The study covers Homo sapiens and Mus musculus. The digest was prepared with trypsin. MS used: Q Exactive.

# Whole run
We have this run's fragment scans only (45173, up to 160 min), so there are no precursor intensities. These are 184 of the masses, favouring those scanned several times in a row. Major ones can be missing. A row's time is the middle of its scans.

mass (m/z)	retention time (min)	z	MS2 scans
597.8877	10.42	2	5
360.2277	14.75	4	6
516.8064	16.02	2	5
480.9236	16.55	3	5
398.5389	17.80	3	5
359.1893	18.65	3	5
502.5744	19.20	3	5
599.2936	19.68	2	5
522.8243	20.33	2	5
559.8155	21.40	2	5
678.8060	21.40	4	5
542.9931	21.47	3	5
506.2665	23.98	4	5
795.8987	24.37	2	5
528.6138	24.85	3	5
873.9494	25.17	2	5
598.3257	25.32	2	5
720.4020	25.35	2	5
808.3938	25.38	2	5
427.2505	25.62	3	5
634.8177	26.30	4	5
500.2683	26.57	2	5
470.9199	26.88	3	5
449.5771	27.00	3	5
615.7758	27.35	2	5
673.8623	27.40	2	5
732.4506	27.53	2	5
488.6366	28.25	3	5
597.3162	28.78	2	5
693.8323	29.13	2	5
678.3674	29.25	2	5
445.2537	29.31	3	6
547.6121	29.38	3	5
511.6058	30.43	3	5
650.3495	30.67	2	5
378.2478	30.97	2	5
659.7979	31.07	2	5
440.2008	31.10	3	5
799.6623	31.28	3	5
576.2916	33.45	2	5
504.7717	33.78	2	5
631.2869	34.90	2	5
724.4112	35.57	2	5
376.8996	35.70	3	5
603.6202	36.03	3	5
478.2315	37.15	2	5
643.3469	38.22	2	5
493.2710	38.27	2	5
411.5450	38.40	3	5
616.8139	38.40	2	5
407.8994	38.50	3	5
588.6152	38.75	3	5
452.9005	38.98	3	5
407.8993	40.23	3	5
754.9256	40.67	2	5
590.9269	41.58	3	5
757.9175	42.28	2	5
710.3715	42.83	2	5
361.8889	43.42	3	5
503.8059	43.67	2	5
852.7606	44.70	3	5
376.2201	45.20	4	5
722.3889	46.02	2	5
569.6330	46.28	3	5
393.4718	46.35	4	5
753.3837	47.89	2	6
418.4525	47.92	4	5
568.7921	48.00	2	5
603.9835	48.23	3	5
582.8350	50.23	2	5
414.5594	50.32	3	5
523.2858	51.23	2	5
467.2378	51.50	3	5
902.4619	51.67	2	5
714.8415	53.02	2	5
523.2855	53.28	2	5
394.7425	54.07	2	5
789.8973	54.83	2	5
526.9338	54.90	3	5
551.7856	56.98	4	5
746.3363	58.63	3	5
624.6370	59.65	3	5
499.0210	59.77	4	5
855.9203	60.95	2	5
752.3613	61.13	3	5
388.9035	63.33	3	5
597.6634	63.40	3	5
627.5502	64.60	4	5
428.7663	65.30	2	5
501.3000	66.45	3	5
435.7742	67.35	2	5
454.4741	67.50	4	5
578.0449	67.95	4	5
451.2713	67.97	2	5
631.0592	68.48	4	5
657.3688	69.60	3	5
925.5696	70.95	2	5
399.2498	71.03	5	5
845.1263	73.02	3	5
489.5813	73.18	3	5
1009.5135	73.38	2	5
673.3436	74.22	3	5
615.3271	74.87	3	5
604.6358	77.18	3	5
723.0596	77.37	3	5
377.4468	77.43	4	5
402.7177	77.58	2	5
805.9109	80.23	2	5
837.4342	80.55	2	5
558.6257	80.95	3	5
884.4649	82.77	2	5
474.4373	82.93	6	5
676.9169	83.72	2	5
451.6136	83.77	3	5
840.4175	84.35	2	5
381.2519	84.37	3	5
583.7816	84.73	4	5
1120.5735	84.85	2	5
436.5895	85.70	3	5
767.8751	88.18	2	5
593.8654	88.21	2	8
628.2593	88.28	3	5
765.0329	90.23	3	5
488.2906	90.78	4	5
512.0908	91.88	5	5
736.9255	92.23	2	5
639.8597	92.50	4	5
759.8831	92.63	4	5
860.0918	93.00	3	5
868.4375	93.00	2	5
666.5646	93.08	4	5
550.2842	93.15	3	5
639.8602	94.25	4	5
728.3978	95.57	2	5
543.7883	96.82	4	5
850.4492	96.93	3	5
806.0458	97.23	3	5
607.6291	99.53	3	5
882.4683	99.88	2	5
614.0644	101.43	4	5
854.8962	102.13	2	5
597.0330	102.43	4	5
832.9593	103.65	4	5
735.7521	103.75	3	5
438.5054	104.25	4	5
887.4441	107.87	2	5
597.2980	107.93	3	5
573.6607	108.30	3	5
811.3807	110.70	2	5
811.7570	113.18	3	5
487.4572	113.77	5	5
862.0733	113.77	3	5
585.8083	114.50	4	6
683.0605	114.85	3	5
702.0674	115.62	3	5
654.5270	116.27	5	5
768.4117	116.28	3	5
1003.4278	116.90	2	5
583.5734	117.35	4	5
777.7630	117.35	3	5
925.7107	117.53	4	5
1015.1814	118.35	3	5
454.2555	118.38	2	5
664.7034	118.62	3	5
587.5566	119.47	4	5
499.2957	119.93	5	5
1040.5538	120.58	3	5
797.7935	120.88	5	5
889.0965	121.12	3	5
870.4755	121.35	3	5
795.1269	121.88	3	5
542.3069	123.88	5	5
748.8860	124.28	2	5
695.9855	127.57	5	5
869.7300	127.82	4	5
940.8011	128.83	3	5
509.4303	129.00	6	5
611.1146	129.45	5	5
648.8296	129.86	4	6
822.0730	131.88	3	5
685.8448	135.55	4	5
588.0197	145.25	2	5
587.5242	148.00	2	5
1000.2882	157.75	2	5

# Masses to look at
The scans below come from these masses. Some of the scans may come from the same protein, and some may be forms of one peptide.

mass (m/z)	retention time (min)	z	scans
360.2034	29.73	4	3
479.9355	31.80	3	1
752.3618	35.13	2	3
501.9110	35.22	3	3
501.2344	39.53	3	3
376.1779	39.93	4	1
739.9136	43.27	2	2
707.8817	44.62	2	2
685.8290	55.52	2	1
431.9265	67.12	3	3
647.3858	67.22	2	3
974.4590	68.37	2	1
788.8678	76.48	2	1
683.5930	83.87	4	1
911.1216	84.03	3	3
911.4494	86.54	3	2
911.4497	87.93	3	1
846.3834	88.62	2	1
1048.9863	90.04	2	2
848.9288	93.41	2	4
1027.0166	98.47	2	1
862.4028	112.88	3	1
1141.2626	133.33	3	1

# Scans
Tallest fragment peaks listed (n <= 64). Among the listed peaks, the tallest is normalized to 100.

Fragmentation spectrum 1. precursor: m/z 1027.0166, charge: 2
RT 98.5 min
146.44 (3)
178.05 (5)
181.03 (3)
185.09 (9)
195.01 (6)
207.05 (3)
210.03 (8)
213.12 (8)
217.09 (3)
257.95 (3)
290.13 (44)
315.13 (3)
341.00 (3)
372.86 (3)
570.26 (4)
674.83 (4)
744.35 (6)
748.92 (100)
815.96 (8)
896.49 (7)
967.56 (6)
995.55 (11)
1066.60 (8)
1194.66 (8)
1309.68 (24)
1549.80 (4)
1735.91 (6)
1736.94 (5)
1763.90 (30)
Assigned peaks:
m/z 290.13: y3 +PSS
m/z 744.35: y9
m/z 896.49: b10
m/z 995.55: b11 +V
m/z 1066.60: b12 +A
m/z 1194.66: b13 +Q
m/z 1309.68: b14 +D
m/z 1763.90: b20
m/z 967.56: a11
m/z 1735.91: a20
m/z 185.09: int PS
m/z 315.13: int AQD
What it could be:
- EARAAALAAAVAQDPAASGAPSS (probable)
Protein: Large ribosomal subunit protein mL64 (GADD45GIP1, Q8TAE8)

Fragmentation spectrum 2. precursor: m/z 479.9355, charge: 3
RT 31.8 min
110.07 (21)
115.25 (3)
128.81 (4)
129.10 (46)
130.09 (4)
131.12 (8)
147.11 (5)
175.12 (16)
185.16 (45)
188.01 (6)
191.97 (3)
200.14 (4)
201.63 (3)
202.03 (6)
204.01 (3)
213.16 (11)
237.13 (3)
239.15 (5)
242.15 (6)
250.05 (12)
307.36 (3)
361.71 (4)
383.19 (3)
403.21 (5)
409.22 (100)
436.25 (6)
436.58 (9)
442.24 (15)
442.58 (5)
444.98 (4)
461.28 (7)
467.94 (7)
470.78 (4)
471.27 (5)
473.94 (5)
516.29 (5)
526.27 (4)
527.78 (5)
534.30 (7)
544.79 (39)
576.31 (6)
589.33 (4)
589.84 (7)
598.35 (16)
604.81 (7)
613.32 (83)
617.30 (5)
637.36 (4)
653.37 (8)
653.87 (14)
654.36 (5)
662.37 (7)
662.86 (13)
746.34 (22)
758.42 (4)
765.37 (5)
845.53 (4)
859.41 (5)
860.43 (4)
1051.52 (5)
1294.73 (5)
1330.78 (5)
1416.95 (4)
Assigned peaks:
m/z 175.12: y1 +R
m/z 461.28: y4 +SAK
m/z 576.31: y5 +D
m/z 544.79: y10++
m/z 613.32: y11++ +H
m/z 409.22: y11+++
m/z 662.86: y12++ +V
m/z 442.24: y12+++
m/z 213.16: b2 +LV
m/z 604.81: y11-NH3++
m/z 185.16: a2
m/z 110.07: immonium H
What it could be:
- LVHGREGLDSAKR (secure)
Protein: Tyrosine--tRNA ligase, mitochondrial (YARS2, Q9Y2Z4)

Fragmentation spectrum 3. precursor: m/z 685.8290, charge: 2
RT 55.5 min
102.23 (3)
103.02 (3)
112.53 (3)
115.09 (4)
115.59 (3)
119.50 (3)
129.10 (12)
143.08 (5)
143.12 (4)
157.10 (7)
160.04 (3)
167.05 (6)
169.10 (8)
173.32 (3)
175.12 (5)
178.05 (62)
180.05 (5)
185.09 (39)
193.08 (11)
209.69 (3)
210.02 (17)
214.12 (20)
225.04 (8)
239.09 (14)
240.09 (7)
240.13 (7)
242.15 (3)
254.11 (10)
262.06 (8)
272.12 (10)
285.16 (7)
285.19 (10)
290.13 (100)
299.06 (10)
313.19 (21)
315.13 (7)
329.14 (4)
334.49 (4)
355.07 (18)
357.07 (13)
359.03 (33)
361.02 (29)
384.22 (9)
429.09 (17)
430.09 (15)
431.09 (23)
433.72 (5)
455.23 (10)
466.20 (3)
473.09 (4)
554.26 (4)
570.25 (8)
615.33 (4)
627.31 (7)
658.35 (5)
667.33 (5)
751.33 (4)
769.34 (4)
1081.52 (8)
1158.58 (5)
Relative to scan 1, the neutral mass is about 682.38 Da lighter. Recurring here: that scan's y3. Shifted by that mass: that scan's b10 to 214.12 (b3 here), b11 to 313.19 (b4 here), b12 to 384.22 (b5 here), b14 to 627.31 (b7 here), b20 to 1081.52 (b13 here).
Assigned peaks:
m/z 193.08: y2 +SS
m/z 290.13: y3 +P
m/z 143.08: b2 +AA
m/z 214.12: b3 +A
m/z 313.19: b4 +V
m/z 384.22: b5 +A
m/z 627.31: b7 +QD
m/z 1081.52: b13
m/z 272.12: y3-H2O
m/z 115.09: a2
m/z 285.19: a4
m/z 240.13: int PAA
m/z 242.15: int AAV
m/z 315.13: int AQD
m/z 455.23: int PAASGA
What it could be:
- AAAVAQDPAASGAPSS (probable)
Protein: Large ribosomal subunit protein mL64 (GADD45GIP1, Q8TAE8)

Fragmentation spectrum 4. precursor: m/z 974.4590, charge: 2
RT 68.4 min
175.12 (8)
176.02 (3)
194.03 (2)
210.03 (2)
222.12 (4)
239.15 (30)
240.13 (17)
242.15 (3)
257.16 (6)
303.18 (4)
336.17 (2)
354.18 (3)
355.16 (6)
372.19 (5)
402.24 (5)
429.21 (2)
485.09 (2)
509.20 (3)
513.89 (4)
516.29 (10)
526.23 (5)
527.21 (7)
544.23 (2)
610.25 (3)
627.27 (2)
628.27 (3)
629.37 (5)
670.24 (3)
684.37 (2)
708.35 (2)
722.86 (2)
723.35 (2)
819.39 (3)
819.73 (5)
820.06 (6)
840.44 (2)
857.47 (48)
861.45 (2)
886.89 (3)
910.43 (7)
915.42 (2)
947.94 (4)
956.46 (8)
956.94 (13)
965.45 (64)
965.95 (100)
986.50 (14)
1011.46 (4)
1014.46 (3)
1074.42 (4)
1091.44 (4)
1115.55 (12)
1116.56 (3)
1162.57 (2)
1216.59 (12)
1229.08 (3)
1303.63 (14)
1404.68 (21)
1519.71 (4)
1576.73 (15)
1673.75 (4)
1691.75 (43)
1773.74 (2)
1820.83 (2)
Assigned peaks:
m/z 175.12: y1 +R
m/z 303.18: y2 +Q
m/z 402.24: y3 +V
m/z 516.29: y4 +N
m/z 629.37: y5 +L
m/z 857.47: y7 +PM
m/z 986.50: y8 +E
m/z 1115.55: y9 +E
m/z 1216.59: y10 +T
m/z 1303.63: y11 +S
m/z 1404.68: y12 +T
m/z 1519.71: y13 +D
m/z 1576.73: y14 +G
m/z 1691.75: y15 +N[+0.9840]
m/z 910.43: y16++ +K
m/z 257.16: b2 +QK
m/z 372.19: b3 +N[+0.9840]
m/z 429.21: b4 +G
m/z 544.23: b5 +D
m/z 1091.44: b10
m/z 840.44: y7-NH3
m/z 1673.75: y15-H2O
m/z 239.15: b2-H2O
m/z 240.13: b2-NH3
m/z 354.18: b3-H2O
m/z 355.16: b3-NH3
m/z 526.23: b5-H2O
m/z 527.21: b5-NH3
m/z 627.27: b6-H2O
m/z 1074.42: b10-NH3
m/z 965.45: p-H2O++
m/z 965.95: p-NH3++
What it could be:
- QKN[+0.9840]GDTSTEEPMLNVQR (secure)
Protein: Small ribosomal subunit protein mS34 (MRPS34, P82930)

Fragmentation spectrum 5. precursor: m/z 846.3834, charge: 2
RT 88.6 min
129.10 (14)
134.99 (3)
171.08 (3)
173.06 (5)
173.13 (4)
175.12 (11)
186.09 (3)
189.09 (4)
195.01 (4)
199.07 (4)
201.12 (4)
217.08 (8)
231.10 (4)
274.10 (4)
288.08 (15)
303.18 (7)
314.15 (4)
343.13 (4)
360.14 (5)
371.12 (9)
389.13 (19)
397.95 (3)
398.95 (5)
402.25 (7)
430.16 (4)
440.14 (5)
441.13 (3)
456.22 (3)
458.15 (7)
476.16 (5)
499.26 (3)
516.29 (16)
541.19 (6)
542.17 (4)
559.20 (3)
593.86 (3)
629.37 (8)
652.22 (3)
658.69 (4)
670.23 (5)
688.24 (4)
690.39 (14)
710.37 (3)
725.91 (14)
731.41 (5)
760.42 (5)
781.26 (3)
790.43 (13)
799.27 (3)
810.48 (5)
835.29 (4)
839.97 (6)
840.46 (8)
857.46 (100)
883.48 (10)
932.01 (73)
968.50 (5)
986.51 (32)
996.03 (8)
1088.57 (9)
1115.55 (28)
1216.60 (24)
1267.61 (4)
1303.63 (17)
Relative to scan 4, the neutral mass is about 256.15 Da lighter. The peaks in common include scan 4's y3, y4, y5, y7, y8, y9, y10 and y11. Shifted by that mass: scan 4's b4 to 173.06 (b2 here), b5 to 288.08 (b3 here), b10 to 835.29 (b8 here).
Assigned peaks:
m/z 175.12: y1 +R
m/z 303.18: y2 +Q
m/z 402.25: y3 +V
m/z 516.29: y4 +N
m/z 629.37: y5 +L
m/z 760.42: y6 +M
m/z 857.46: y7 +P
m/z 986.51: y8 +E
m/z 1115.55: y9 +E
m/z 1216.60: y10 +T
m/z 1303.63: y11 +S
m/z 173.06: b2 +N[+0.9840]G
m/z 288.08: b3 +D
m/z 389.13: b4 +T
m/z 476.16: b5 +S
m/z 835.29: b8 +TEE
m/z 499.26: y4-NH3
m/z 968.50: y8-H2O
m/z 371.12: b4-H2O
m/z 458.15: b5-H2O
m/z 559.20: b6-H2O
m/z 688.24: b7-H2O
m/z 171.08: int TS-H2O
m/z 189.09: int TS
m/z 199.07: int DT-H2O
m/z 217.08: int DT
m/z 231.10: int TE
m/z 274.10: int GDT
m/z 360.14: int TEE
What it could be:
- N[+0.9840]GDTSTEEPMLNVQR (secure)
Protein: Small ribosomal subunit protein mS34 (MRPS34, P82930)

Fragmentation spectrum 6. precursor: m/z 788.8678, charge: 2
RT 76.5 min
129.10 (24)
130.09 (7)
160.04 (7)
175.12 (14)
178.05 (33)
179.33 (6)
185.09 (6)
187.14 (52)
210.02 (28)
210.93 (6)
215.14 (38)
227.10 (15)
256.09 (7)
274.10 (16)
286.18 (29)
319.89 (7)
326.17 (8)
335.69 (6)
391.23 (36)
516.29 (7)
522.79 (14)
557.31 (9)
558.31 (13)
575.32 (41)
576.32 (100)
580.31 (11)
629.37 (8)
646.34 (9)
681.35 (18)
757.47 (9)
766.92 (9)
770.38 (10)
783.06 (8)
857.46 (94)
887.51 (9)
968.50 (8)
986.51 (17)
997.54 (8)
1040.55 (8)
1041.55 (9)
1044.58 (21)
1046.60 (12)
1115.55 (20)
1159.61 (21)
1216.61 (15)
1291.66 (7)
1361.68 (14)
Compared with scan 5, this peptide measures about 115.03 Da lighter. Recurring here: scan 5's y1, y4, y5, y7, y8 and y9. Shifted by that mass: that scan's b4 to 274.10 (b3 here).
Assigned peaks:
m/z 175.12: y1 +R
m/z 516.29: y4 +NVQ
m/z 629.37: y5 +L
m/z 857.46: y7 +PM
m/z 986.51: y8 +E
m/z 1115.55: y9 +E
m/z 274.10: b3 +GDT
m/z 968.50: y8-H2O
m/z 256.09: b3-H2O
What it could be:
- GDTSTEEPMLNVQR (secure)
Protein: Small ribosomal subunit protein mS34 (MRPS34, P82930)

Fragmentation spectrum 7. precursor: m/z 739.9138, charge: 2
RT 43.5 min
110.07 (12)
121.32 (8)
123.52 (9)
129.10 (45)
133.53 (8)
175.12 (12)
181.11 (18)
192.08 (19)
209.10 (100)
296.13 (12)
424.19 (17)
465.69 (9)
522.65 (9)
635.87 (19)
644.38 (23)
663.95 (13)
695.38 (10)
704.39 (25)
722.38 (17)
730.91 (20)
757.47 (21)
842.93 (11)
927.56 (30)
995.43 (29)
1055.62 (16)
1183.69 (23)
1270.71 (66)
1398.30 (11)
Assigned peaks:
m/z 175.12: y1 +R
m/z 644.38: y6
m/z 757.47: y7 +L
m/z 927.56: y9 +GL
m/z 1055.62: y10 +Q
m/z 1183.69: y12 +GA
m/z 1270.71: y13 +S
m/z 635.87: y13++
m/z 704.39: y14++ +H
m/z 209.10: b2 +AH
m/z 296.13: b3 +S
m/z 424.19: b5 +GA
m/z 695.38: y14-H2O++
m/z 181.11: a2
m/z 730.91: p-H2O++
m/z 110.07: immonium H
What it could be:
- AHSGAQGLLAAQKAR (secure)
Protein: Tyrosine--tRNA ligase, mitochondrial (YARS2, Q9Y2Z4)

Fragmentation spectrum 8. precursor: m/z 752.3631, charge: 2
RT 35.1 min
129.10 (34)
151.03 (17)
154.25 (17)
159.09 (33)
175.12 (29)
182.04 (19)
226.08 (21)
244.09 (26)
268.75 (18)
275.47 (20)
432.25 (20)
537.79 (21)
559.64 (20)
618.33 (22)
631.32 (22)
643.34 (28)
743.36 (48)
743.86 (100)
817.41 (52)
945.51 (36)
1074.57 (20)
Assigned peaks:
m/z 175.12: y1 +R
m/z 432.25: y3 +KE
m/z 618.33: y5 +AD
m/z 817.41: y7 +AQ
m/z 945.51: y8 +K
m/z 1074.57: y9 +E
m/z 537.79: y9++
m/z 244.09: b2 +EN
m/z 226.08: b2-H2O
m/z 743.36: p-H2O++
m/z 743.86: p-NH3++
m/z 159.09: immonium W
What it could be:
- ENWEKAQADKER (secure)
Protein: Large ribosomal subunit protein mL64 (GADD45GIP1, Q8TAE8)

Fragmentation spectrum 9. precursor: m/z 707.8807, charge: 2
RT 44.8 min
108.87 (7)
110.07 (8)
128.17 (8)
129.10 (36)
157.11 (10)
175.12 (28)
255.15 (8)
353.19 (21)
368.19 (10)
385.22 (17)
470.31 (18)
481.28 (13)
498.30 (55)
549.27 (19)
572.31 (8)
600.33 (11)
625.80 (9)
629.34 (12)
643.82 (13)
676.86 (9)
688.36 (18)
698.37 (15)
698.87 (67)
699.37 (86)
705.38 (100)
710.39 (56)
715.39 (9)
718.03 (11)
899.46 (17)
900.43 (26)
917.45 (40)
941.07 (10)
Assigned peaks:
m/z 175.12: y1 +R
m/z 705.38: y6
m/z 353.19: y6++
m/z 917.45: y8 +PD
m/z 643.82: y12++
m/z 385.22: b4
m/z 498.30: b5 +I
m/z 710.39: b7 +PD
m/z 157.11: y1-H2O
m/z 688.36: y6-NH3
m/z 899.46: y8-H2O
m/z 900.43: y8-NH3
m/z 368.19: b4-NH3
m/z 481.28: b5-NH3
m/z 470.31: a5
m/z 698.87: p-H2O++
m/z 699.37: p-NH3++
What it could be:
- KANAIPDGPRGYR (probable)
Protein: Tyrosine--tRNA ligase, mitochondrial (YARS2, Q9Y2Z4)

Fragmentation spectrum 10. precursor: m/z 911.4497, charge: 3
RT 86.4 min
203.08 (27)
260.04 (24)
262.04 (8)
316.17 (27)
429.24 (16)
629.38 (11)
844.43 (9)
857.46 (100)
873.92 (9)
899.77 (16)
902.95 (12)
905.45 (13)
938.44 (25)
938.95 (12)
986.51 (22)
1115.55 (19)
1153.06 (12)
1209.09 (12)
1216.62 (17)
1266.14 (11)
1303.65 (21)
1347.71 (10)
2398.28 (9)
Against scan 4, this peptide measures about 784.42 Da heavier. The peaks in common include that scan's y5, y7, y8, y9 and y11.
Assigned peaks:
m/z 629.38: y5
m/z 857.46: y7 +PM
m/z 429.24: y7++
m/z 986.51: y8 +E
m/z 1115.55: y9 +E
m/z 1303.65: y11 +ST
m/z 1209.09: y21++
m/z 203.08: b2 +AM
m/z 316.17: b3 +I
m/z 873.92: b16++
m/z 938.44: b17++ +E
m/z 905.45: p-H2O+++
What it could be:
- AMIIAERQKN[+0.9840]GDTSTEEPMLNVQR (probable)
Protein: Small ribosomal subunit protein mS34 (MRPS34, P82930)

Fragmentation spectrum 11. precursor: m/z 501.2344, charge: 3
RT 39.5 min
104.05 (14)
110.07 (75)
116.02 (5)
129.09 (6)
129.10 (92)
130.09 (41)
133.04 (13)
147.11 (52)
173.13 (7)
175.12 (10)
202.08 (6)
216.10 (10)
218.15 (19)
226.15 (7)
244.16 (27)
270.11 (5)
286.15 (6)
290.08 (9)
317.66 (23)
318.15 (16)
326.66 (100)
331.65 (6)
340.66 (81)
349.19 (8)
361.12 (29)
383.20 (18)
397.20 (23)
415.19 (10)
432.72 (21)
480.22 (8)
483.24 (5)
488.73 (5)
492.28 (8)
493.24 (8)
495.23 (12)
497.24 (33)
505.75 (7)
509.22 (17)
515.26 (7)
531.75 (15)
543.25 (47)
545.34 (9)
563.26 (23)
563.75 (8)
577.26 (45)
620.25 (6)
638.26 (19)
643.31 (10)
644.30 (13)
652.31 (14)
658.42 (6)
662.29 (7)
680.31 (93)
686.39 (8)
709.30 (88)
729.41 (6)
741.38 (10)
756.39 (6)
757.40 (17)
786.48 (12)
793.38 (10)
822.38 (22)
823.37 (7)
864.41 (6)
Assigned peaks:
m/z 147.11: y1 +K
m/z 218.15: y2 +A
m/z 349.19: y3 +M
m/z 509.22: y4 +C[+57.0215]
m/z 638.26: y5 +E
m/z 709.30: y6 +A
m/z 822.38: y7 +I
m/z 480.22: y8++ +H
m/z 286.15: b2 +ER
m/z 415.19: b3 +E
m/z 543.25: b4 +Q
m/z 680.31: b5 +H
m/z 340.66: b5++
m/z 793.38: b6 +I
m/z 397.20: b6++
m/z 432.72: b7++ +A
m/z 497.24: b8++ +E
m/z 577.26: b9++ +C[+57.0215]
m/z 129.10: y1-H2O
m/z 130.09: y1-NH3
m/z 620.25: y5-H2O
m/z 662.29: b5-H2O
m/z 331.65: b5-H2O++
m/z 515.26: a4
m/z 495.23: p-H2O+++
m/z 290.08: int EC[+57.0215]
m/z 361.12: int AEC[+57.0215]
m/z 104.05: immonium M
m/z 110.07: immonium H
m/z 133.04: immonium C(cam)
What it could be:
- EREQHIAEC[+57.0215]MAK (secure)
Protein: Large ribosomal subunit protein mL64 (GADD45GIP1, Q8TAE8)

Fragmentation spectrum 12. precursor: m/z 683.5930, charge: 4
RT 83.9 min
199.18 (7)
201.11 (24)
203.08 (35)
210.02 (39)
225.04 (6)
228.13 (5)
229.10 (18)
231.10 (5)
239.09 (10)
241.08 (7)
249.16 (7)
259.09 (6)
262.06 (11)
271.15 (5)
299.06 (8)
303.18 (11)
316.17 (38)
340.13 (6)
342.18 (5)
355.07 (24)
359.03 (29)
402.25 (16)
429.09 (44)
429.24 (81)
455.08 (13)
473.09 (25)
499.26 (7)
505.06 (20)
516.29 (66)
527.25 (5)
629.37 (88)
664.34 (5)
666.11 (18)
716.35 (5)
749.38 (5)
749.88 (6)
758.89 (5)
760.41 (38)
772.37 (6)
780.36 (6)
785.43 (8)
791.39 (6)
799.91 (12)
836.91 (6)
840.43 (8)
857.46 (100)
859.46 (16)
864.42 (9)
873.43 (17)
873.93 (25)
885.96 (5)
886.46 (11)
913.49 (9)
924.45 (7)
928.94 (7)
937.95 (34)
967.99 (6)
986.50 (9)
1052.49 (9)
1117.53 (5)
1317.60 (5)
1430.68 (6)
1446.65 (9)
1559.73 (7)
Relative to scan 10, the neutral mass is about 0.98 Da lighter. The peaks in common include that scan's b2, b3, y5, y7, y7++ and y8. Shifted by that mass, divided by the ion's charge: that scan's b16++ to 873.43, b17++ to 937.95.
Assigned peaks:
m/z 303.18: y2 +QR
m/z 402.25: y3 +V
m/z 516.29: y4 +N
m/z 629.37: y5 +L
m/z 760.41: y6 +M
m/z 857.46: y7 +P
m/z 429.24: y7++
m/z 986.50: y8 +E
m/z 203.08: b2 +AM
m/z 316.17: b3 +I
m/z 785.43: b7
m/z 913.49: b8 +Q
m/z 664.34: b12++
m/z 873.43: b16++
m/z 937.95: b17++ +E
m/z 499.26: y4-NH3
m/z 840.43: y7-NH3
m/z 749.38: b14-H2O++
m/z 799.91: b15-H2O++
m/z 864.42: b16-H2O++
m/z 928.94: b17-H2O++
m/z 201.11: int PM-CO
m/z 228.13: int LN
m/z 229.10: int PM
m/z 231.10: int TE
m/z 241.08: int EE-H2O
m/z 259.09: int EE
m/z 342.18: int PML
m/z 749.88: b14-H2O++ M+1
m/z 873.93: b16++ M+1
What it could be:
- AMIIAERQKNGDTSTEEPMLNVQR (secure)
Protein: Small ribosomal subunit protein mS34 (MRPS34, P82930)

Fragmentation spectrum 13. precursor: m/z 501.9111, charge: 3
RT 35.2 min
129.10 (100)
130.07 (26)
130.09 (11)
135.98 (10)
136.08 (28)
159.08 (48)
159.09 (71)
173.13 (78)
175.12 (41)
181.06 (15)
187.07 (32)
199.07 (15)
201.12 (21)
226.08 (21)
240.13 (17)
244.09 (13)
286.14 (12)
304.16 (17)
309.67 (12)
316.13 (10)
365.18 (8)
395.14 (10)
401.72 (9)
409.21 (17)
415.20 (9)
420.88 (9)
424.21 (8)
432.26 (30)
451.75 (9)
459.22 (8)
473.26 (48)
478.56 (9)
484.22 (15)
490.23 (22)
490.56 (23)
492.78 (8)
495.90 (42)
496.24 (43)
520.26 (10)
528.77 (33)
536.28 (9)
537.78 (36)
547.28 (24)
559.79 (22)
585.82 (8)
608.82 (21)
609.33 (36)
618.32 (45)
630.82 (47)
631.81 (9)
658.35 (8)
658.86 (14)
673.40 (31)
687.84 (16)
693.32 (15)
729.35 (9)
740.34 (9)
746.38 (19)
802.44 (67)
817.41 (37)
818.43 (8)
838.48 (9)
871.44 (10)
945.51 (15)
The same neutral mass as scan 8, at another charge and at about the same time. The peaks in common include that scan's b2, y1, y3, y5, y7, y8 and y9++.
Assigned peaks:
m/z 175.12: y1 +R
m/z 304.16: y2 +E
m/z 432.26: y3 +K
m/z 547.28: y4 +D
m/z 618.32: y5 +A
m/z 309.67: y5++
m/z 746.38: y6 +Q
m/z 817.41: y7 +A
m/z 409.21: y7++
m/z 945.51: y8 +K
m/z 473.26: y8++
m/z 537.78: y9++ +E
m/z 630.82: y10++ +W
m/z 420.88: y10+++
m/z 687.84: y11++ +N
m/z 244.09: b2 +EN
m/z 729.35: y6-NH3
m/z 365.18: y6-NH3++
m/z 528.77: y9-H2O++
m/z 226.08: b2-H2O
m/z 740.34: b6-H2O
m/z 495.90: p-H2O+++
m/z 496.24: p-NH3+++
m/z 159.08: int AD-CO
m/z 187.07: int AD
m/z 316.13: int WE
m/z 159.09: immonium W
What it could be:
- ENWEKAQADKER (secure)
Protein: Large ribosomal subunit protein mL64 (GADD45GIP1, Q8TAE8)

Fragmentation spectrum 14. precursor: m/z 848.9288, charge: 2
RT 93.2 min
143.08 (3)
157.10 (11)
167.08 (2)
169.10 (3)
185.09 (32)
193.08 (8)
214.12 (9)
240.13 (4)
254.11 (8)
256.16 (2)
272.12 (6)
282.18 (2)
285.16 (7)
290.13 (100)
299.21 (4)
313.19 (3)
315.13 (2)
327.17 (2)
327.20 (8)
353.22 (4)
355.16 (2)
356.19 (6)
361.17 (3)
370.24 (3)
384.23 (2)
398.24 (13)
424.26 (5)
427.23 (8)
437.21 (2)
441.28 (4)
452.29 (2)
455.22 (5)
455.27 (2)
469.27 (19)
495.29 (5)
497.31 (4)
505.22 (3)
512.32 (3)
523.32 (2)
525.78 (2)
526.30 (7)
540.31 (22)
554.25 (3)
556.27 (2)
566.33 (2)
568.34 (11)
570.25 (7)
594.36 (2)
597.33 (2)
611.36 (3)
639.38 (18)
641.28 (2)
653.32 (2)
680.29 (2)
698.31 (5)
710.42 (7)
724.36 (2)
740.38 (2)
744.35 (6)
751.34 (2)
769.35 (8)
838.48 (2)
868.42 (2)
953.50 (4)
Relative to scan 3, the neutral mass is about 326.20 Da heavier. Shared peaks include that scan's b2, b3, y2 and y3. Shifted by that mass: that scan's b4 to 639.38 (b8 here), b5 to 710.42 (b9 here), b7 to 953.50 (b11 here).
Assigned peaks:
m/z 193.08: y2 +SS
m/z 290.13: y3 +P
m/z 361.17: y4 +A
m/z 505.22: y6 +SG
m/z 744.35: y9 +PAA
m/z 143.08: b2 +AA
m/z 214.12: b3 +A
m/z 327.20: b4 +L
m/z 398.24: b5 +A
m/z 469.27: b6 +A
m/z 540.31: b7 +A
m/z 639.38: b8 +V
m/z 710.42: b9 +A
m/z 838.48: b10 +Q
m/z 953.50: b11 +D
m/z 272.12: y3-H2O
m/z 299.21: a4
m/z 370.24: a5
m/z 441.28: a6
m/z 157.10: int PS-CO
m/z 167.08: int PS-H2O
m/z 169.10: int PA
m/z 185.09: int PS
m/z 240.13: int PAA
m/z 256.16: int AAL
m/z 313.19: int AAAV
m/z 315.13: int AQD
m/z 327.17: int PAAS
m/z 355.16: int DPAA
m/z 455.22: int PAASGA
What it could be:
- AAALAAAVAQDPAASGAPSS (secure)
Protein: Large ribosomal subunit protein mL64 (GADD45GIP1, Q8TAE8)

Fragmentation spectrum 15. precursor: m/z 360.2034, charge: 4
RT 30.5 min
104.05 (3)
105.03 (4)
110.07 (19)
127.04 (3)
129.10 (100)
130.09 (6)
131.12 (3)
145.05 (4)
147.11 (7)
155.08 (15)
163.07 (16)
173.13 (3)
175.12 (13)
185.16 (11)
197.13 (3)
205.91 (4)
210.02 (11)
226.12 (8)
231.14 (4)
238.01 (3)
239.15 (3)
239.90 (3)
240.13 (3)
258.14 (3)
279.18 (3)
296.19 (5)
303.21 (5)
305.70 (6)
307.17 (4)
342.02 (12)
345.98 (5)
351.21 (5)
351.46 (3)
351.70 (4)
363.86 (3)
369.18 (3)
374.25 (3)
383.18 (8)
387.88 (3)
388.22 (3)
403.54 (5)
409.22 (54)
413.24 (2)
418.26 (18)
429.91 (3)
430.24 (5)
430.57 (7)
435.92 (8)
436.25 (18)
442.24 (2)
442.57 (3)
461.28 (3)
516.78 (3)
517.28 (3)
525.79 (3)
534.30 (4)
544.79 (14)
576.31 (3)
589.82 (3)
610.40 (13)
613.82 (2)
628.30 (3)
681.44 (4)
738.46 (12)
The same neutral mass as scan 2, at another charge. The peaks in common include scan 2's y1, y4, y5, y10++, y11+++ and y12+++.
Assigned peaks:
m/z 175.12: y1 +R
m/z 303.21: y2 +K
m/z 374.25: y3 +A
m/z 461.28: y4 +S
m/z 231.14: y4++
m/z 576.31: y5 +D
m/z 544.79: y10++
m/z 409.22: y11+++ +H
m/z 307.17: y11++++
m/z 442.24: y12+++ +V
m/z 185.16: a2
m/z 110.07: immonium H
m/z 442.57: y12+++ M+1
What it could be:
- LVHGREGLDSAKR (secure)
Protein: Tyrosine--tRNA ligase, mitochondrial (YARS2, Q9Y2Z4)

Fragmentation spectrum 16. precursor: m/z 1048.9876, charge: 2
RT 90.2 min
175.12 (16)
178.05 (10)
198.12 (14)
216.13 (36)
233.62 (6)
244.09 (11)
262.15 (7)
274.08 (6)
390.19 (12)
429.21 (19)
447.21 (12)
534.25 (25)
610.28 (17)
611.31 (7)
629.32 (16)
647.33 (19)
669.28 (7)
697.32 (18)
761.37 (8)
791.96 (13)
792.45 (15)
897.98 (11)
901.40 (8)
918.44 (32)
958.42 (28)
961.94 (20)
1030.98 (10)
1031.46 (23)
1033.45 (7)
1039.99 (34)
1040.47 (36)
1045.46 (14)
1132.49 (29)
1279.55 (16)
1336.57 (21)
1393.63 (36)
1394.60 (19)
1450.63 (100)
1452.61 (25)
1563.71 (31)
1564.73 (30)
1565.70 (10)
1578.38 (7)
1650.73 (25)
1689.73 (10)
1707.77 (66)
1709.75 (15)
Assigned peaks:
m/z 175.12: y1 +R
m/z 262.15: y2 +S
m/z 610.28: y6
m/z 697.32: y7 +S
m/z 901.40: y9 +GF
m/z 958.42: y10 +G
m/z 1045.46: y11 +S
m/z 1132.49: y12 +S
m/z 1279.55: y13 +F
m/z 1336.57: y14 +G
m/z 1393.63: y15 +G
m/z 1450.63: y16 +G
m/z 1563.71: y17 +L
m/z 1650.73: y18 +S
m/z 1707.77: y19 +G
m/z 918.44: y20++ +K
m/z 390.19: b4
m/z 447.21: b5 +G
m/z 534.25: b6 +S
m/z 647.33: b7 +L
m/z 761.37: b9 +GG
m/z 961.94: b22++
m/z 1689.73: y19-H2O
m/z 244.09: b3-H2O
m/z 429.21: b5-H2O
m/z 629.32: b7-H2O
m/z 1039.99: p-H2O++
m/z 1040.47: p-NH3++
m/z 198.12: int SK-H2O
m/z 216.13: int SK
What it could be:
- SSSKGSLGGGFSSGGFSGGSFSR (secure)
Protein: Keratin, type I cytoskeletal 10 (KRT10, P13645) (or a close relative), a common contaminant

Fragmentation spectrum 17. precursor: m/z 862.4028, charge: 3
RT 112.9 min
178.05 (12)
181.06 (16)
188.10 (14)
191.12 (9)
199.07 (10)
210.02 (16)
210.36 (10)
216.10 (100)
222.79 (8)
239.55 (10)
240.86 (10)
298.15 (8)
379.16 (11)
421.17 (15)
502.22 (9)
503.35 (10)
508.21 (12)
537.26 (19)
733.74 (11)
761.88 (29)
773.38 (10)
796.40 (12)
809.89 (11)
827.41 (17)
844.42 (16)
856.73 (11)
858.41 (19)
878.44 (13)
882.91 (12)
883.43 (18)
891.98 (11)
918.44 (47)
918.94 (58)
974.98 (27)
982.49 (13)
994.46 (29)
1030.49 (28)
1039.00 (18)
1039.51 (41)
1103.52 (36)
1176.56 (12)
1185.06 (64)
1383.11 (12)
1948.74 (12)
Assigned peaks:
m/z 537.26: y4
m/z 994.46: y8
m/z 882.91: y14++
m/z 918.44: y15++ +A
m/z 974.98: y16++ +L
m/z 1039.00: y17++ +Q
m/z 1103.52: y18++ +E
m/z 1185.06: y19++ +Y
m/z 216.10: b2 +SQ
m/z 379.16: b3 +Y
m/z 508.21: b4 +E
m/z 809.89: y13-NH3++
m/z 1030.49: y17-NH3++
m/z 1176.56: y19-NH3++
m/z 199.07: b2-NH3
m/z 188.10: a2
m/z 421.17: int QYE
m/z 918.94: y15++ M+1
What it could be:
- SQYEQLAEQNRKDAEAWFNEK selected as M+1 (outside chance)
Protein: Keratin, type I cytoskeletal 10 (KRT10, P13645) (or a close relative), a common contaminant, if the peptide is right

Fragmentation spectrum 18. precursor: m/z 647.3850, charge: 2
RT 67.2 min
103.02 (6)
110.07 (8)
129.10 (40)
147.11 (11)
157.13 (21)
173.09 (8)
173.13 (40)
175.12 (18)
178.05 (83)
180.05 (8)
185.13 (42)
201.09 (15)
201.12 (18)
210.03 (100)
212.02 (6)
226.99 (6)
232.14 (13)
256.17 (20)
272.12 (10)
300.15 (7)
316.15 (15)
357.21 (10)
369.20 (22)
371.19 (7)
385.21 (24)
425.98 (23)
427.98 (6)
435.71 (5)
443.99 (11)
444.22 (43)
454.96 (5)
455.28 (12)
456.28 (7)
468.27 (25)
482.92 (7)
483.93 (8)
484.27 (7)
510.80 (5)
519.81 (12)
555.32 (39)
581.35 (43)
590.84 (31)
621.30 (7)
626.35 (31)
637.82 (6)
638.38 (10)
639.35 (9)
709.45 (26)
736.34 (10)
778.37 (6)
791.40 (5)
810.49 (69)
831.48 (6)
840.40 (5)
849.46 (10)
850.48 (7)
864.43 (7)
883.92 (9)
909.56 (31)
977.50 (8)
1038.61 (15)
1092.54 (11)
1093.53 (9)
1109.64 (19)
Assigned peaks:
m/z 175.12: y1 +R
m/z 232.14: y2 +G
m/z 369.20: y3 +H
m/z 468.27: y4 +V
m/z 581.35: y5 +L
m/z 709.45: y6 +K
m/z 810.49: y7 +T
m/z 909.56: y8 +V
m/z 455.28: y8++
m/z 1038.61: y9 +E
m/z 519.81: y9++
m/z 1109.64: y10 +A
m/z 555.32: y10++
m/z 590.84: y11++ +A
m/z 185.13: b2 +LA
m/z 256.17: b3 +A
m/z 385.21: b4 +E
m/z 484.27: b5 +V
m/z 357.21: b7++ +TK
m/z 510.80: y9-H2O++
m/z 157.13: a2
m/z 456.28: a5
m/z 638.38: p-H2O++
m/z 173.09: int AE-CO
m/z 173.13: int VT-CO
m/z 201.09: int AE
m/z 201.12: int VT
m/z 272.12: int AAE
m/z 300.15: int AEV
m/z 371.19: int AAEV
m/z 110.07: immonium H
What it could be:
- LAAEVTKLVHGR (secure)
Protein: Tyrosine--tRNA ligase, mitochondrial (YARS2, Q9Y2Z4)

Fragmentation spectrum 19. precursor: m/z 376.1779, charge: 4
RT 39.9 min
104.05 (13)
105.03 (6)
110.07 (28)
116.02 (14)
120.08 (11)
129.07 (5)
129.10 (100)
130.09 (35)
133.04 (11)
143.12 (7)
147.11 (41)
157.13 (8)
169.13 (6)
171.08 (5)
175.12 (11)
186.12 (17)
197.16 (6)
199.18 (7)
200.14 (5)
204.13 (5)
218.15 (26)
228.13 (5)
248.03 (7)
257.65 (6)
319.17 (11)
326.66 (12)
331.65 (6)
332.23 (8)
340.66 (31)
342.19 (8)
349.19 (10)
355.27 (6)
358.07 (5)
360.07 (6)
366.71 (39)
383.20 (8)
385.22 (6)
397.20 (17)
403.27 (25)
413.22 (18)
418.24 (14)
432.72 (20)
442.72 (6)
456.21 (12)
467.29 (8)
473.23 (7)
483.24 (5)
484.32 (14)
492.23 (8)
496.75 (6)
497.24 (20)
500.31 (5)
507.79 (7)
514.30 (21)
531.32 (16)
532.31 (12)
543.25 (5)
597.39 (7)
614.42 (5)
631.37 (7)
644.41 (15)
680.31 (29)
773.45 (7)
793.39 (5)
Same neutral mass as scan 11, in a different charge state and at about the same time. The peaks in common include scan 11's b5++, b6, b6++, b7++, b8++, y1, y2 and y3.
Assigned peaks:
m/z 147.11: y1 +K
m/z 218.15: y2 +A
m/z 349.19: y3 +M
m/z 543.25: b4
m/z 680.31: b5 +H
m/z 340.66: b5++
m/z 793.39: b6 +I
m/z 397.20: b6++
m/z 432.72: b7++ +A
m/z 497.24: b8++ +E
m/z 129.10: y1-H2O
m/z 130.09: y1-NH3
m/z 200.14: y2-H2O
m/z 331.65: b5-H2O++
m/z 104.05: immonium M
m/z 110.07: immonium H
m/z 133.04: immonium C(cam)
What it could be:
- EREQHIAEC[+57.0215]MAK (secure)
Protein: Large ribosomal subunit protein mL64 (GADD45GIP1, Q8TAE8)
Likely co-fragmented peptide: KLIELQAGKK, 3+, precursor 376.58. Ions: y3 332.23, b3 355.27, y4 403.27, y5 531.32, b5 597.39, y6 644.41, y7 773.45

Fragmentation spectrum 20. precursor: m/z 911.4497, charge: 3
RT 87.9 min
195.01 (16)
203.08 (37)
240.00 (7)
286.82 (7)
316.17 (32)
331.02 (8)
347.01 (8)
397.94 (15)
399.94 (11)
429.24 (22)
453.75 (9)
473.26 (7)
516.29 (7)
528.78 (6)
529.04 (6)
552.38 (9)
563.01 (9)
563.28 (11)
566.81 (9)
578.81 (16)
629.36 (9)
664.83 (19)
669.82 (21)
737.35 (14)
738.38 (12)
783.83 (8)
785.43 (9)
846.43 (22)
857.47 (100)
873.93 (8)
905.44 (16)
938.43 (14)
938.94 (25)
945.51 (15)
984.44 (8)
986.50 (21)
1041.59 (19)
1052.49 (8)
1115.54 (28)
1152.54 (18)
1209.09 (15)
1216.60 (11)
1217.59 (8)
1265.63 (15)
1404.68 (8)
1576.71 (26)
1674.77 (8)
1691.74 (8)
The same precursor as scan 10, but 2 min later. The peaks in common include scan 10's b16++, b17++, y5, y7, y7++, y8, y9 and y21++.
Assigned peaks:
m/z 516.29: y4
m/z 629.36: y5 +L
m/z 857.47: y7 +PM
m/z 429.24: y7++
m/z 986.50: y8 +E
m/z 1115.54: y9 +E
m/z 1216.60: y10 +T
m/z 1404.68: y12 +TS
m/z 1576.71: y14 +GD
m/z 1691.74: y15 +N[+0.9840]
m/z 1152.54: y20++
m/z 1209.09: y21++ +I
m/z 1265.63: y22++ +I
m/z 203.08: b2 +AM
m/z 316.17: b3 +I
m/z 785.43: b7
m/z 1041.59: b9 +QK
m/z 578.81: b10++ +N[+0.9840]
m/z 664.83: b12++ +GD
m/z 873.93: b16++
m/z 938.43: b17++ +E
m/z 1052.49: b19++ +PM
m/z 905.44: p-H2O+++
m/z 938.94: b17++ M+1
What it could be:
- AMIIAERQKN[+0.9840]GDTSTEEPMLNVQR (secure)
Protein: Small ribosomal subunit protein mS34 (MRPS34, P82930)

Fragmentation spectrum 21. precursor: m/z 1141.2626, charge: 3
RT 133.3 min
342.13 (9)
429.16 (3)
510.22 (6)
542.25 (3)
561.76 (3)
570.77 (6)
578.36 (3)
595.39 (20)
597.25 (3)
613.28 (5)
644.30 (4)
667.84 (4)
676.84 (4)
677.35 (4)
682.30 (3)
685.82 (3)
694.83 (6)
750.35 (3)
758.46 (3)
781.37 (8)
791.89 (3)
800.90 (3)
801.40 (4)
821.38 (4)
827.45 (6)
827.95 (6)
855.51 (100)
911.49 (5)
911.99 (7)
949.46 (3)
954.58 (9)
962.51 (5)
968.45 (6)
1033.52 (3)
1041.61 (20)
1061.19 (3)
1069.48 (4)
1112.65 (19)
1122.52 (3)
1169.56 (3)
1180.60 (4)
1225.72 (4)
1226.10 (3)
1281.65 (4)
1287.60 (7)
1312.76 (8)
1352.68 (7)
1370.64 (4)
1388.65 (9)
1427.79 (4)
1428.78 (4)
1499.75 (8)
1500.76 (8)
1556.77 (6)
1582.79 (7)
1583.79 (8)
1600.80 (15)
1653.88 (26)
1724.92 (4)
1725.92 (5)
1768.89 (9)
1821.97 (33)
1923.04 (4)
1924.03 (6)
Assigned peaks:
m/z 595.39: y5
m/z 758.46: y6 +Y
m/z 855.51: y7 +P
m/z 954.58: y8 +V
m/z 1041.61: y9 +S
m/z 1112.65: y10 +A
m/z 1225.72: y11 +L
m/z 1312.76: y12 +S
m/z 1427.79: y13 +D
m/z 1653.88: y15 +PE
m/z 827.45: y15++
m/z 1724.92: y16 +A
m/z 1821.97: y17 +P
m/z 911.49: y17++
m/z 1556.77: y28++
m/z 1033.52: b9
m/z 1180.60: b10 +F
m/z 1281.65: b11 +T
m/z 1352.68: b12 +A
m/z 676.84: b12++
m/z 1499.75: b13 +F
m/z 1600.80: b14 +T
m/z 800.90: b14++
m/z 1768.89: b16 +PA
m/z 578.36: y5-NH3
m/z 667.84: b12-H2O++
m/z 1582.79: b14-H2O
m/z 791.89: b14-H2O++
m/z 342.13: int PED
m/z 429.16: int PEDS
m/z 510.22: int PAPED
m/z 542.25: int PEDSL
m/z 597.25: int PAPEDS
m/z 613.28: int PEDSLA
m/z 677.35: b12++ M+1
m/z 801.40: b14++ M+1
m/z 827.95: y15++ M+1
m/z 911.99: y17++ M+1
m/z 1428.78: y13 M+1
m/z 1500.76: b13 M+1
m/z 1583.79: b14-H2O M+1
m/z 1725.92: y16 M+1
What it could be:
- LVPKHEEEAFTAFTPAPEDSLASVPYPPLLR (secure)
Protein: Small ribosomal subunit protein mS34 (MRPS34, P82930)

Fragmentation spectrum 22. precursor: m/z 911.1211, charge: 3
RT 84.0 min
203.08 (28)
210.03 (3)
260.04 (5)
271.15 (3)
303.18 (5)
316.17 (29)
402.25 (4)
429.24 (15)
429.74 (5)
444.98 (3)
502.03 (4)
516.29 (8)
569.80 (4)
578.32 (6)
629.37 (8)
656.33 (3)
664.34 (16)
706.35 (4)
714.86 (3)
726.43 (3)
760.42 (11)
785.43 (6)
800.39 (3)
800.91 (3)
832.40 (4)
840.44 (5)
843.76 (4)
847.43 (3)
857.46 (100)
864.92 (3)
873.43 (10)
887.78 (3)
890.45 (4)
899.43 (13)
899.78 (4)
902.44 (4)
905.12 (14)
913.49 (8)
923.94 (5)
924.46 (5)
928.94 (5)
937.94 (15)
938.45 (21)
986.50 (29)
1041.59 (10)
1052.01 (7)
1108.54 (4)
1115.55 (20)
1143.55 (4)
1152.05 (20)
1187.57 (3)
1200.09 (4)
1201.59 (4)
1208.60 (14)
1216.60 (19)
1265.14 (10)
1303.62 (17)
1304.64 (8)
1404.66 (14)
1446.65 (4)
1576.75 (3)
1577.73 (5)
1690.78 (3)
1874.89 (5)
The same neutral mass as scan 12, in a different charge state and at about the same time. Recurring here: scan 12's y2, y3, y4, y5, y6, y7, y7++ and y8.
Assigned peaks:
m/z 303.18: y2 +QR
m/z 402.25: y3 +V
m/z 516.29: y4 +N
m/z 629.37: y5 +L
m/z 760.42: y6 +M
m/z 857.46: y7 +P
m/z 429.24: y7++
m/z 986.50: y8 +E
m/z 1115.55: y9 +E
m/z 1216.60: y10 +T
m/z 1303.62: y11 +S
m/z 1404.66: y12 +T
m/z 1576.75: y14 +GD
m/z 1690.78: y15 +N
m/z 1152.05: y20++
m/z 1208.60: y21++ +I
m/z 1265.14: y22++ +I
m/z 843.76: y22+++
m/z 203.08: b2 +AM
m/z 316.17: b3 +I
m/z 785.43: b7
m/z 913.49: b8 +Q
m/z 1041.59: b9 +K
m/z 578.32: b10++ +N
m/z 664.34: b12++ +GD
m/z 714.86: b13++ +T
m/z 873.43: b16++ +STE
m/z 1874.89: b17 +E
m/z 937.94: b17++
m/z 1052.01: b19++ +PM
m/z 1108.54: b20++ +L
m/z 840.44: y7-NH3
m/z 1143.55: y20-NH3++
m/z 1200.09: y21-NH3++
m/z 569.80: b10-NH3++
m/z 706.35: b13-NH3++
m/z 800.39: b15-NH3++
m/z 864.92: b16-NH3++
m/z 928.94: b17-H2O++
m/z 905.12: p-H2O+++
m/z 938.45: b17++ M+1
What it could be:
- AMIIAERQKNGDTSTEEPMLNVQR (secure)
Protein: Small ribosomal subunit protein mS34 (MRPS34, P82930)

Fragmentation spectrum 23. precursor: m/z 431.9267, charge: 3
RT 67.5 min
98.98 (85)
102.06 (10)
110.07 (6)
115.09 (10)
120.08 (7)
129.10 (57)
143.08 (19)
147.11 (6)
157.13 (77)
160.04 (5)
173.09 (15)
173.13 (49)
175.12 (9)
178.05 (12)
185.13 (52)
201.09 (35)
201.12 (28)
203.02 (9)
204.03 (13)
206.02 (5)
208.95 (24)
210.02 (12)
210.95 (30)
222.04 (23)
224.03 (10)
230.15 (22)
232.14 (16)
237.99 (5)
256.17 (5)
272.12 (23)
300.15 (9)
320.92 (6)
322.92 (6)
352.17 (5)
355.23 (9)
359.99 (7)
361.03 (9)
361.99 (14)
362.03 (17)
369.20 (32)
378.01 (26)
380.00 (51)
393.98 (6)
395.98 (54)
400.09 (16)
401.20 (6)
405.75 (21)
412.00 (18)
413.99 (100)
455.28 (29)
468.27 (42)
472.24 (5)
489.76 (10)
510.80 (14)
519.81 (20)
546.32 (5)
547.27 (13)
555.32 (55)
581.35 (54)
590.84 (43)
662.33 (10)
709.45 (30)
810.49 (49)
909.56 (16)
The same neutral mass as scan 18, in a different charge state and at about the same time. The peaks in common include that scan's y5, y6, y7, y8, y8++, y9++, y10++ and y11++.
Assigned peaks:
m/z 175.12: y1 +R
m/z 232.14: y2 +G
m/z 369.20: y3 +H
m/z 468.27: y4 +V
m/z 581.35: y5 +L
m/z 709.45: y6 +K
m/z 355.23: y6++
m/z 810.49: y7 +T
m/z 405.75: y7++
m/z 909.56: y8 +V
m/z 455.28: y8++
m/z 519.81: y9++ +E
m/z 555.32: y10++ +A
m/z 590.84: y11++ +A
m/z 185.13: b2 +LA
m/z 256.17: b3 +A
m/z 352.17: y3-NH3
m/z 510.80: y9-H2O++
m/z 546.32: y10-H2O++
m/z 157.13: a2
m/z 272.12: int AAE
m/z 300.15: int AEV
m/z 401.20: int AEVT
m/z 102.06: immonium E
m/z 110.07: immonium H
What it could be:
- LAAEVTKLVHGR (secure)
Protein: Tyrosine--tRNA ligase, mitochondrial (YARS2, Q9Y2Z4)

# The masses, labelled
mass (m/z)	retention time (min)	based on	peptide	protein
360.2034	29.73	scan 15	LVHGREGLDSAKR	YARS2
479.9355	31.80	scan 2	LVHGREGLDSAKR	YARS2
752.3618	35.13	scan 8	ENWEKAQADKER	GADD45GIP1
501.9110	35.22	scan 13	ENWEKAQADKER	GADD45GIP1
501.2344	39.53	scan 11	EREQHIAEC[+57.0215]MAK	GADD45GIP1
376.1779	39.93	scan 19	EREQHIAEC[+57.0215]MAK	GADD45GIP1
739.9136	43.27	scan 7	AHSGAQGLLAAQKAR	YARS2
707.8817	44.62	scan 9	KANAIPDGPRGYR	YARS2
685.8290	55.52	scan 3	AAAVAQDPAASGAPSS	GADD45GIP1
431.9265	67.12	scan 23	LAAEVTKLVHGR	YARS2
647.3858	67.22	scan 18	LAAEVTKLVHGR	YARS2
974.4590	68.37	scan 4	QKN[+0.9840]GDTSTEEPMLNVQR	MRPS34
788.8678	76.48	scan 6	GDTSTEEPMLNVQR	MRPS34
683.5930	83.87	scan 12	AMIIAERQKNGDTSTEEPMLNVQR	MRPS34
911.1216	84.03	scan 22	AMIIAERQKNGDTSTEEPMLNVQR	MRPS34
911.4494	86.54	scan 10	AMIIAERQKN[+0.9840]GDTSTEEPMLNVQR	MRPS34
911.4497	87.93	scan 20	AMIIAERQKN[+0.9840]GDTSTEEPMLNVQR	MRPS34
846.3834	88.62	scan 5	N[+0.9840]GDTSTEEPMLNVQR	MRPS34
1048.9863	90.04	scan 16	SSSKGSLGGGFSSGGFSGGSFSR	KRT10 (or a close relative), a contaminant
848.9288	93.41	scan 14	AAALAAAVAQDPAASGAPSS	GADD45GIP1
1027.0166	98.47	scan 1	EARAAALAAAVAQDPAASGAPSS	GADD45GIP1
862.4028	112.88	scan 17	SQYEQLAEQNRKDAEAWFNEK selected as M+1 (only a guess)	KRT10 (or a close relative), a contaminant, if the peptide is right
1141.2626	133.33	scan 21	LVPKHEEEAFTAFTPAPEDSLASVPYPPLLR	MRPS34

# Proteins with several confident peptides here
- Scans 1, 3, 8, 11, 13, 14 and 19: 5 peptides of Large ribosomal subunit protein mL64 (GADD45GIP1, Q8TAE8). These scans cover residues 116-127, 141-152 and 200-222 of its 222 residues.
- Scans 2, 7, 9, 15, 18 and 23: 4 peptides of Tyrosine--tRNA ligase, mitochondrial (YARS2, Q9Y2Z4). These scans cover residues 31-45, 349-368 and 415-427 of its 477 residues.
- Scans 4, 5, 6, 10, 12, 20, 21 and 22: 5 peptides of Small ribosomal subunit protein mS34 (MRPS34, P82930). These scans cover residues 141-195 of its 218 residues.